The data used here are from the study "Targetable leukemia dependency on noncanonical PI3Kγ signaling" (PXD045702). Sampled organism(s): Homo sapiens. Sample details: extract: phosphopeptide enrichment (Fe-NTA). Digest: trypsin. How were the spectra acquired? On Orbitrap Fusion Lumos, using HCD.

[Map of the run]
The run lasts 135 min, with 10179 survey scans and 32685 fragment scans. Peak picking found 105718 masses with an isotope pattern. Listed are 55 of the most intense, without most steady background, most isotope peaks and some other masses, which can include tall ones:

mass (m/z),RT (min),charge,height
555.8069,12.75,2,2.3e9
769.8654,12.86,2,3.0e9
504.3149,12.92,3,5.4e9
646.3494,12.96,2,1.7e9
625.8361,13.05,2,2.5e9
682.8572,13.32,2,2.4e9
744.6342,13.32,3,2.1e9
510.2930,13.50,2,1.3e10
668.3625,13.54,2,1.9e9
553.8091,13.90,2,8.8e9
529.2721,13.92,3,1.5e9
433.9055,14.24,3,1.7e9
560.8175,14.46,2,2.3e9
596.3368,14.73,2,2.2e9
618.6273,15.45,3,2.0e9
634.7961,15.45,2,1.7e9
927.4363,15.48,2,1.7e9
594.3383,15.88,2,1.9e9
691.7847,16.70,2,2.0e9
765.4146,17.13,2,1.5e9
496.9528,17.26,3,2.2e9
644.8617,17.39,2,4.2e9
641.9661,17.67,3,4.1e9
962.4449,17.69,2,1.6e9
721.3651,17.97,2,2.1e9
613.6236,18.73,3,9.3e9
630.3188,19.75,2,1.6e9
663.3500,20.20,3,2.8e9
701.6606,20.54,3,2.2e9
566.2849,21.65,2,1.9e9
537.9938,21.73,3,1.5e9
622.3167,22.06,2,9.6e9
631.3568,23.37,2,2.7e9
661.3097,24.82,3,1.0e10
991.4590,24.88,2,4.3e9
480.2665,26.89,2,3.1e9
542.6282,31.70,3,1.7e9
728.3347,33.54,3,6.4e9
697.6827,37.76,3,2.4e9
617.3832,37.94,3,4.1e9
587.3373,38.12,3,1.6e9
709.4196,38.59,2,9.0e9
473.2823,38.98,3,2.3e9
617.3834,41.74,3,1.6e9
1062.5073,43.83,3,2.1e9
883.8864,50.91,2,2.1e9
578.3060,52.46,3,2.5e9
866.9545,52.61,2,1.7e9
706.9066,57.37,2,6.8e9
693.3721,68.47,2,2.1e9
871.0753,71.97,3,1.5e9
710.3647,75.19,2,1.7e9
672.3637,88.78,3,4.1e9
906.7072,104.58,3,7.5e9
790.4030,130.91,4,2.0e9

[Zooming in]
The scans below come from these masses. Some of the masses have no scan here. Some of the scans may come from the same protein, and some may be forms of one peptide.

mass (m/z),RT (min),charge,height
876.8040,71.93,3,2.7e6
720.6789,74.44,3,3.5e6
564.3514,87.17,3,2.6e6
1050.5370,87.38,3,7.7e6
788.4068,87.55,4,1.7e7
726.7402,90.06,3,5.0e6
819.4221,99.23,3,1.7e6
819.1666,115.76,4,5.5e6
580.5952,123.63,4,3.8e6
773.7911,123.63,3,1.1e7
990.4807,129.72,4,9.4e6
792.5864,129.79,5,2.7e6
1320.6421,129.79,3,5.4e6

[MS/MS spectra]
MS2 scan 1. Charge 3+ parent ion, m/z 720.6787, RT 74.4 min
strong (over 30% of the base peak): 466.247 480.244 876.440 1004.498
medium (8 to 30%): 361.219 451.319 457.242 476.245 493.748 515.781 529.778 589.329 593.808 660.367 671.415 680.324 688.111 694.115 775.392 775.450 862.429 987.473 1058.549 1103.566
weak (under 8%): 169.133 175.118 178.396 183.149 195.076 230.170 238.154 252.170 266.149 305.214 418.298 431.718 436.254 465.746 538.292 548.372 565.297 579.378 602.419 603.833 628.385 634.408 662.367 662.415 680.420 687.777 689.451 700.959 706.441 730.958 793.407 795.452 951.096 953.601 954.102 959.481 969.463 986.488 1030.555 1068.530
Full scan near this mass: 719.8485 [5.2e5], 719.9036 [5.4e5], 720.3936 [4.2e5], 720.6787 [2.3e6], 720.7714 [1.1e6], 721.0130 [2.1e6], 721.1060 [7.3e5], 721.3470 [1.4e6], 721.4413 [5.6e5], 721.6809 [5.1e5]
Assignments: 175.118 y1; 361.219 y3; 476.245 y4; 589.329 y5; 660.367 y6; 775.392 y7; 876.440 y8; 1004.498 y9; 1103.566 y10; 436.254 b1; 565.297 b2; 680.324 b3; 793.407 b4; 986.488 y9-H2O; 987.473 y9-NH3; 493.748 y9-H2O^2; 862.429 b5-H3PO4; 959.481 b6-H3PO4; 1058.549 b7-H3PO4; 305.214 intact tag
Call: (+304.21)-MEDIS(+79.97)PVQTDALDSVR
Confidence: secure, 99%
Source protein: MAX gene-associated protein (MGA, Q8IWI9)

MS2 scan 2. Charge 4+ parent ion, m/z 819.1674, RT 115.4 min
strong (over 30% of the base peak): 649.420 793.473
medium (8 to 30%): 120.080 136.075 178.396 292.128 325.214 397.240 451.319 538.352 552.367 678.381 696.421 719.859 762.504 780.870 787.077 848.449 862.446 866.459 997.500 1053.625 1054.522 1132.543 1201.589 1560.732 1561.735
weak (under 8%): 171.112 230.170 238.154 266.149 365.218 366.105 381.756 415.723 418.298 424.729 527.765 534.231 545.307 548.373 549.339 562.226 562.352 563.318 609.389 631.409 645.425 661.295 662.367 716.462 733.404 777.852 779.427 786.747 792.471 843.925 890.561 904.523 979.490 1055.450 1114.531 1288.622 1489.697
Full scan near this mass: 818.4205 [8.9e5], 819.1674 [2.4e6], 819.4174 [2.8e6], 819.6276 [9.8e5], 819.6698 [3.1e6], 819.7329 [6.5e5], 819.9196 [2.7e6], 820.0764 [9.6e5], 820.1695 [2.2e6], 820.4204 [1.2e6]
Assignments: 451.319 y1; 552.367 y2; 649.420 y3; 325.214 y3^2; 762.504 y4; 381.756 y4^2; 890.561 y5; 1053.625 y6; 418.298 b1; 549.339 b2; 678.381 b3; 779.427 b4; 866.459 b5; 997.500 b6; 1054.522 b7; 1201.589 b8; 1288.622 b9; 1489.697 b11; 1560.732 b12; 631.409 y3-H2O; 848.449 b5-H2O; 979.490 b6-H2O; 292.128 int YQ; 366.105 int PTS(+79.97); 562.226 int PTS(+79.97)PV; 661.295 int PTS(+79.97)PVV; 120.080 imm(F); 136.075 imm(Y); 1561.735 b12+i
Call: (+304.21)-LMETSMGFSSNAPTS(+79.97)PVVYQLPTK(+304.21)
Confidence: probable, 90%
Other candidates: (+304.21)-LMETSMGFSSNAPT(+79.97)SPVVYQLPTK(+304.21) (outside chance, 10%)
Source protein: MAX gene-associated protein (MGA, Q8IWI9)

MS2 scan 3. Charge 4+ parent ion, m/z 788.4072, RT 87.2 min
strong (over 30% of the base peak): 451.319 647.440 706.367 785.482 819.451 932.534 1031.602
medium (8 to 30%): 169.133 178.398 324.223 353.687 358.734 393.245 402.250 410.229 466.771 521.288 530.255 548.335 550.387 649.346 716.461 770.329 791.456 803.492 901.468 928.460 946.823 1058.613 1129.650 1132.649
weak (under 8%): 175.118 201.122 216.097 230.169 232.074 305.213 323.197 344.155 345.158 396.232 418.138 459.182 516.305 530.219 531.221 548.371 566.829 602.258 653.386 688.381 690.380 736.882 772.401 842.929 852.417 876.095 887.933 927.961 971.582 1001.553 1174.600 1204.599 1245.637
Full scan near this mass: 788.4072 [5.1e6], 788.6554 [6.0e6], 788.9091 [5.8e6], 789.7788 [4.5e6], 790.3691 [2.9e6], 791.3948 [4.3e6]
Assignments: 451.319 y1; 550.387 y2; 647.440 y3; 324.223 y3^2; 901.468 y5; 1174.600 y8; 1245.637 y9; 521.288 b2; 649.346 b3; 706.367 b4; 819.451 b5; 932.534 b6; 1031.602 b7; 1132.649 b8; 716.461 y4-H3PO4; 358.734 y4-H3PO4^2; 803.492 y5-H3PO4; 402.250 y5-H3PO4^2; 791.456 a5; 201.122 int VT; 216.097 int TN; 232.074 int AC(+57.02); 344.155 int TNQ; 345.158 int C(+57.02)AL; 418.138 int DAC(+57.02)A; 459.182 int TNQD; 305.213 intact tag
Call: (+304.21)-TDQGILVTNQDAC(+57.02)ALASSVSS(+79.97)PVK(+304.21) at M+1
Confidence: probable, 95%
Source protein: MAX gene-associated protein (MGA, Q8IWI9)

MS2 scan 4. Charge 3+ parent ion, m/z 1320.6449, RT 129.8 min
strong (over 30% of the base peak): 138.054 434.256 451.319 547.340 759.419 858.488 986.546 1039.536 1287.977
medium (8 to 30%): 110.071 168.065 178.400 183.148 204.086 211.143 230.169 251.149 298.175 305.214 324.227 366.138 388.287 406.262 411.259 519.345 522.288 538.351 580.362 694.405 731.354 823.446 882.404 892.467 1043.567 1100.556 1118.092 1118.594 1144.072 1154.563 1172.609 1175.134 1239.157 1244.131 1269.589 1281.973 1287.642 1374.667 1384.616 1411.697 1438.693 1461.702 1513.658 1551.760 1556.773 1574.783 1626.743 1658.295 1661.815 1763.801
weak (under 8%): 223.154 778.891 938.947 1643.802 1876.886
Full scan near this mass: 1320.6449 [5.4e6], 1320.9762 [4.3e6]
Assignments: 451.319 y1; 580.362 y2; 694.405 y3; 823.446 y4; 434.256 b1; 547.340 b2; 759.419 b4; 858.488 b5; 986.546 b6; 1043.567 b7; 1172.609 b8; 1374.667 b10; 1461.702 b11; 1574.783 b12; 1661.815 b13; 1118.092 b18^2; 1239.157 b20^2; 1411.697 b23^2; 892.467 y5-H3PO4; 1039.536 y6-H3PO4; 1154.563 y7-H3PO4; 1269.589 y8-H3PO4; 1384.616 y9-H3PO4; 1513.658 y10-H3PO4; 1626.743 y11-H3PO4; 1763.801 y12-H3PO4; 882.404 y12-H3PO4^2; 1876.886 y13-H3PO4; 938.947 y13-H3PO4^2; 1100.556 y16-H3PO4^2; 1144.072 y17-H3PO4^2; 1244.131 y19-H3PO4^2; 1551.760 y25-H3PO4^2; 1556.773 b12-H2O; 1643.802 b13-H2O; 406.262 a1; 519.345 a2; 1287.642 precursor-H3PO4^3; 183.148 int LP-CO; 211.143 int LP; 223.154 int LH-CO; 251.149 int LH; 298.175 int ISP; 324.227 int PLL; 411.259 int ISPL; 110.071 imm(H); 305.214 intact tag; 1118.594 b18^2+i; 1287.977 precursor-H3PO4^3+i
Call: (+304.21)-ELPDVQGESDSISPLLLHLEDDDFS(+79.97)ENEK(+304.21) at M+1
Confidence: secure, 99%
Source protein: MAX gene-associated protein (MGA, Q8IWI9)

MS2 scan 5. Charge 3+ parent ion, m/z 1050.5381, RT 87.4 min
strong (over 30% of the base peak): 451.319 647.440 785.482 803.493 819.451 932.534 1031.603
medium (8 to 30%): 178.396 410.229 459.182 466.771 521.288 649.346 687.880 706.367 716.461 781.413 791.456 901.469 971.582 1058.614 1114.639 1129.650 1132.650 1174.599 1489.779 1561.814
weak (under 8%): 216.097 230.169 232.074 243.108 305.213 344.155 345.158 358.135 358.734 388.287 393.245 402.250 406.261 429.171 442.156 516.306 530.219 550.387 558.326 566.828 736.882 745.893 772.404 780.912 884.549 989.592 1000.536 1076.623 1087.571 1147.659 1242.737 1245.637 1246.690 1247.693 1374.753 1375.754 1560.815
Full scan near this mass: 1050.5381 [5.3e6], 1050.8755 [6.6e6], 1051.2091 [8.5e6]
Assignments: 451.319 y1; 550.387 y2; 647.440 y3; 901.469 y5; 1000.536 y6; 1087.571 y7; 1174.599 y8; 1245.637 y9; 406.261 b1; 521.288 b2; 649.346 b3; 706.367 b4; 819.451 b5; 932.534 b6; 1031.603 b7; 1132.650 b8; 1246.690 b9; 1374.753 b10; 1489.779 b11; 1560.815 b12; 716.461 y4-H3PO4; 358.734 y4-H3PO4^2; 803.493 y5-H3PO4; 402.250 y5-H3PO4^2; 989.592 y7-H3PO4; 1076.623 y8-H3PO4; 1147.659 y9-H3PO4; 1114.639 b8-H2O; 791.456 a5; 216.097 int TN; 232.074 int AC(+57.02); 243.108 int NQ; 344.155 int TNQ; 345.158 int C(+57.02)AL; 358.135 int NQD; 429.171 int NQDA; 459.182 int TNQD; 305.213 intact tag; 1247.693 b9+i; 1375.754 b10+i; 1561.814 b12+i
Call: (+304.21)-TDQGILVTNQDAC(+57.02)ALASSVSS(+79.97)PVK(+304.21)
Confidence: secure, 99%
Source protein: MAX gene-associated protein (MGA, Q8IWI9)

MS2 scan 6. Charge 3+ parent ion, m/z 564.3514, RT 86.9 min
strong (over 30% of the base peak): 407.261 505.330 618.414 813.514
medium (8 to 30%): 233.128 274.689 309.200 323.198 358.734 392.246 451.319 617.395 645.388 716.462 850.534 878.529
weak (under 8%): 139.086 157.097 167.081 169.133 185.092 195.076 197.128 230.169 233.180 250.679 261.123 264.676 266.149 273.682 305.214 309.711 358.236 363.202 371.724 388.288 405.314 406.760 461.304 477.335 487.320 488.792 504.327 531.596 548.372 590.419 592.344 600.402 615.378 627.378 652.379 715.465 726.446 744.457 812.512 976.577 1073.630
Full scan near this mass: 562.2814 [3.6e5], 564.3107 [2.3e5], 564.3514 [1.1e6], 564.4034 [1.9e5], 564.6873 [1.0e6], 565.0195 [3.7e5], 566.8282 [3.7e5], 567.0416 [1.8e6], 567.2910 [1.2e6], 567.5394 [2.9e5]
Assignments: 451.319 y1; 548.372 y2; 274.689 y2^2; 617.395 y3; 309.200 y3^2; 716.462 y4; 358.734 y4^2; 813.514 y5; 407.261 y5^2; 976.577 y6; 488.792 y6^2; 1073.630 y7; 392.246 b1; 505.330 b2; 618.414 b3; 715.465 b4; 878.529 b5; 487.320 b2-H2O; 600.402 b3-H2O; 477.335 a2; 590.419 a3; 850.534 a5; 139.086 int S(-18.01)P-CO; 167.081 int S(-18.01)P; 169.133 int PV-CO; 197.128 int PV; 233.128 int PY-CO; 261.123 int PY; 266.149 int PVS(-18.01); 363.202 int PVS(-18.01)P; 305.214 intact tag
Call: (+304.21)-SILPYPVS(-18.01)PK(+304.21)
Confidence: probable, 90%
Source protein: MAX gene-associated protein (MGA, Q8IWI9)

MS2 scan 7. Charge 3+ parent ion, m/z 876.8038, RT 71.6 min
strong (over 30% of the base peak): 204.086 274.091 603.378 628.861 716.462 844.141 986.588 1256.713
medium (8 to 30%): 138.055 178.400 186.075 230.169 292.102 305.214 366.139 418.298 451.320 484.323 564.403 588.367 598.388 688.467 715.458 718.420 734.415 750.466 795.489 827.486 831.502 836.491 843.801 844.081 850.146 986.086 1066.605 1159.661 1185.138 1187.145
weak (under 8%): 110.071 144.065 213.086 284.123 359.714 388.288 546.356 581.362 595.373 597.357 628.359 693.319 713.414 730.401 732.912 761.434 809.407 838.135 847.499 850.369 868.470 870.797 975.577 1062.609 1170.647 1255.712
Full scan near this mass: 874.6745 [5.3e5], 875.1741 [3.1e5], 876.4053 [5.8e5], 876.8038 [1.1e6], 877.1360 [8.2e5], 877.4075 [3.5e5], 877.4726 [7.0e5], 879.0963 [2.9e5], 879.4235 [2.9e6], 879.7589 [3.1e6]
Assignments: 451.320 y1; 595.373 y3; 795.489 y5; 1066.605 y8; 418.298 b1; 761.434 b4; 732.912 b8-H3PO4^2; 868.470 b11-H3PO4^2; 844.141 precursor-H3PO4^3; 870.797 precursor-H2O^3; 305.214 intact tag
Call: (+304.21)-ILDDSK(+304.21)DS(+79.97)VGDSLSGK(+304.21)
Confidence: uncertain, 50%
Other candidates: (+304.21)-ILDDS(+79.97)K(+304.21)DSVGDSLSGK(+304.21) (uncertain, 40%)
Source protein: MAX gene-associated protein (MGA, Q8IWI9)

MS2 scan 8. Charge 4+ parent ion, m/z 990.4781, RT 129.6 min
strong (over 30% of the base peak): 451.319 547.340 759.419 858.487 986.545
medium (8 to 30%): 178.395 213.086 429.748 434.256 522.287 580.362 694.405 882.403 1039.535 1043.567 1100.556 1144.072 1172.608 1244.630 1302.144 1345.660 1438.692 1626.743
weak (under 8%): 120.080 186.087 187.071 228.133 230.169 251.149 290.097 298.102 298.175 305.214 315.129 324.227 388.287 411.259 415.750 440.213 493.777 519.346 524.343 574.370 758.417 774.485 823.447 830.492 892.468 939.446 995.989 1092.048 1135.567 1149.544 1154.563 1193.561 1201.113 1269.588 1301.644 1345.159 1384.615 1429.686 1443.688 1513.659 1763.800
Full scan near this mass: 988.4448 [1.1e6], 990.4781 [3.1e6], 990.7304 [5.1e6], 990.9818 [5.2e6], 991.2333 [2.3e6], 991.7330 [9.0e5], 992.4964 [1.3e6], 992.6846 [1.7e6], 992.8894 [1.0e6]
Assignments: 451.319 y1; 580.362 y2; 694.405 y3; 823.447 y4; 1149.544 y16^2; 434.256 b1; 547.340 b2; 759.419 b4; 858.487 b5; 986.545 b6; 1043.567 b7; 1172.608 b8; 892.468 y5-H3PO4; 1039.535 y6-H3PO4; 1154.563 y7-H3PO4; 1269.588 y8-H3PO4; 1384.615 y9-H3PO4; 1513.659 y10-H3PO4; 1626.743 y11-H3PO4; 1763.800 y12-H3PO4; 882.403 y12-H3PO4^2; 1100.556 y16-H3PO4^2; 1144.072 y17-H3PO4^2; 1301.644 y20-H3PO4^2; 1443.688 b11-H2O; 1345.660 b22-NH3^2; 519.346 a2; 830.492 a5; 186.087 int QG; 187.071 int GE; 213.086 int PD; 228.133 int VQ; 251.149 int LH; 290.097 int SDS; 298.175 int ISP; 315.129 int QGE; 324.227 int PLL; 411.259 int ISPL; 440.213 int PDVQ; 574.370 int PLLLH; 120.080 imm(F); 305.214 intact tag; 1302.144 y20-H3PO4^2+i
Call: (+304.21)-ELPDVQGESDSISPLLLHLEDDDFS(+79.97)ENEK(+304.21)
Confidence: secure, 99%
Source protein: MAX gene-associated protein (MGA, Q8IWI9)

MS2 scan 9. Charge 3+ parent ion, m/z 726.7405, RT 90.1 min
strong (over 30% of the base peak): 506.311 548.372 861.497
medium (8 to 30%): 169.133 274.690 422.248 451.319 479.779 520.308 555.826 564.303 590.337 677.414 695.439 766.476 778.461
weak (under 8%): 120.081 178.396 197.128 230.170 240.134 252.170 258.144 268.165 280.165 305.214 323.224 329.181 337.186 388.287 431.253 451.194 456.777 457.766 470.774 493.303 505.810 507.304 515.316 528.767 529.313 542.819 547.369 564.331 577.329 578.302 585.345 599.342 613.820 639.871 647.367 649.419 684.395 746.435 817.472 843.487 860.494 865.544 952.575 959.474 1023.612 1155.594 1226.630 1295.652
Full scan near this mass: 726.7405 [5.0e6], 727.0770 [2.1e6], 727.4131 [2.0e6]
Assignments: 451.319 y1; 548.372 y2; 274.690 y2^2; 695.439 y3; 766.476 y4; 865.544 y5; 952.575 y6; 1023.612 y7; 507.304 b2; 564.331 b3; 677.414 b4; 778.461 b5; 959.474 b6; 1155.594 b8; 1226.630 b9; 861.497 b6-H3PO4; 1295.652 b10-H2O; 649.419 a4; 169.133 int PV-CO; 197.128 int PV; 240.134 int VAS-H2O; 258.144 int VAS; 268.165 int PVA; 329.181 int ASVA; 120.081 imm(F); 305.214 intact tag
Call: (+304.21)-TTGITT(+79.97)PVASVAFPK(+304.21)
Confidence: secure, 98%
Source protein: MAX gene-associated protein (MGA, Q8IWI9)

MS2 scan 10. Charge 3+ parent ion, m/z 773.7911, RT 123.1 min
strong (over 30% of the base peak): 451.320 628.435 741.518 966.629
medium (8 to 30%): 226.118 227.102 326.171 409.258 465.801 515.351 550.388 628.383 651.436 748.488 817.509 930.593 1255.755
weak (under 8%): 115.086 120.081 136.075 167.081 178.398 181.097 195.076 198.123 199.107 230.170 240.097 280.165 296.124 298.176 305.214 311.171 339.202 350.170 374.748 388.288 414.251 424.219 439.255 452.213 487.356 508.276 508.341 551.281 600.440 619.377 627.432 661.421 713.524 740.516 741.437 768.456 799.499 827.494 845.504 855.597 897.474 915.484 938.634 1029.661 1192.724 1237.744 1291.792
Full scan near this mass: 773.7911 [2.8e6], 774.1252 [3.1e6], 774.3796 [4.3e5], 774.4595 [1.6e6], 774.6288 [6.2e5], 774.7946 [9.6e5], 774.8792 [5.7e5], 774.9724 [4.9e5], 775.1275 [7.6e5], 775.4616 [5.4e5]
Assignments: 451.320 y1; 550.388 y2; 651.436 y3; 748.488 y4; 374.748 y4^2; 915.484 y5; 515.351 b2; 628.435 b3; 741.518 b4; 966.629 b6; 1192.724 b8; 1291.792 b9; 817.509 y5-H3PO4; 897.474 y5-H2O; 409.258 y5-H3PO4^2; 930.593 y6-H3PO4; 465.801 y6-H3PO4^2; 1029.661 y7-H3PO4; 1255.755 y9-H3PO4; 628.383 y9-H3PO4^2; 487.356 a2; 600.440 a3; 713.524 a4; 938.634 a6; 181.097 int PT-H2O; 198.123 int PQ-CO; 199.107 int PT; 226.118 int PQ; 227.102 int PE; 280.165 int PTV-H2O; 298.176 int PTV; 326.171 int PEV; 339.202 int LPQ; 439.255 int PEVL; 452.213 int PQPE; 551.281 int PQPEV; 305.214 intact tag
Call: (+304.21)-PLLLPQPEVLS(+79.97)PTVK(+304.21)
Confidence: secure, 99%
Source protein: MAX gene-associated protein (MGA, Q8IWI9)

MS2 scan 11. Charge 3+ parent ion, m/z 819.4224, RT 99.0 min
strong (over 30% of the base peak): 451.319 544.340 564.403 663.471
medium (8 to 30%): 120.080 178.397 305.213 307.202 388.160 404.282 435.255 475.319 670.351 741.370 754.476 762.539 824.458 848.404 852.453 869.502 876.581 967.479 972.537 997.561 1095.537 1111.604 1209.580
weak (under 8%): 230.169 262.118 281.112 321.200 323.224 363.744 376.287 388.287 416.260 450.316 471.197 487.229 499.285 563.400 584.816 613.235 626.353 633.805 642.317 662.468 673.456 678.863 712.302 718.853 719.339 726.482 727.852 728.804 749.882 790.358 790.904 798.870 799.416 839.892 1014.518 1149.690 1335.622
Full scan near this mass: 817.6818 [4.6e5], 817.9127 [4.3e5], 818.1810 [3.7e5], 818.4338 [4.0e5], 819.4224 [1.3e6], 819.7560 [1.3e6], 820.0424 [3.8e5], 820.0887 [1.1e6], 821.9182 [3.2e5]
Assignments: 451.319 y1; 564.403 y2; 663.471 y3; 762.539 y4; 876.581 y5; 404.282 b1; 475.319 b2; 642.317 b3; 852.453 b5; 967.479 b6; 1095.537 b7; 1209.580 b8; 1149.690 y8-H3PO4; 544.340 b3-H3PO4; 754.476 b5-H3PO4; 869.502 b6-H3PO4; 997.561 b7-H3PO4; 1111.604 b8-H3PO4; 1335.622 b10-H3PO4; 376.287 a1; 824.458 a5; 262.118 int FN; 120.080 imm(F); 305.213 intact tag
Call: (+304.21)-VAS(+79.97)PLDQNGS(+79.97)FNVVIK(+304.21)
Confidence: secure, 99%
Source protein: MAX gene-associated protein (MGA, Q8IWI9)

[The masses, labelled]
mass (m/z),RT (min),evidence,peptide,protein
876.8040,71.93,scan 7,(+304.21)-ILDDSK(+304.21)DS(+79.97)VGDSLSGK(+304.21) (site uncertain),MGA
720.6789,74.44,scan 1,(+304.21)-MEDIS(+79.97)PVQTDALDSVR,MGA
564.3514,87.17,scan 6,(+304.21)-SILPYPVS(-18.01)PK(+304.21),MGA
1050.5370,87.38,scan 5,(+304.21)-TDQGILVTNQDAC(+57.02)ALASSVSS(+79.97)PVK(+304.21),MGA
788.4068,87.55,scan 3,(+304.21)-TDQGILVTNQDAC(+57.02)ALASSVSS(+79.97)PVK(+304.21) at M+1,MGA
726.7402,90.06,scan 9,(+304.21)-TTGITT(+79.97)PVASVAFPK(+304.21),MGA
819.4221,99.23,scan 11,(+304.21)-VAS(+79.97)PLDQNGS(+79.97)FNVVIK(+304.21),MGA
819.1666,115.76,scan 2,(+304.21)-LMETSMGFSSNAPTS(+79.97)PVVYQLPTK(+304.21) (site uncertain),MGA
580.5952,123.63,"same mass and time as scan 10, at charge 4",(+304.21)-PLLLPQPEVLS(+79.97)PTVK(+304.21),MGA
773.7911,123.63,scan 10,(+304.21)-PLLLPQPEVLS(+79.97)PTVK(+304.21),MGA
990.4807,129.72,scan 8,(+304.21)-ELPDVQGESDSISPLLLHLEDDDFS(+79.97)ENEK(+304.21),MGA
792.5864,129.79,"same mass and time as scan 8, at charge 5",(+304.21)-ELPDVQGESDSISPLLLHLEDDDFS(+79.97)ENEK(+304.21),MGA
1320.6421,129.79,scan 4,(+304.21)-ELPDVQGESDSISPLLLHLEDDDFS(+79.97)ENEK(+304.21) at M+1,MGA

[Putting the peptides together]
- Scans 1, 2, 3, 4, 5, 6, 7, 8, 9, 10 and 11: 9 peptides of MAX gene-associated protein (MGA, Q8IWI9). These scans cover residues 36-59, 367-382, 565-580, 837-860, 917-926, 1185-1199, 1426-1441, 1663-1677 and 2886-2914 of its 3065 residues.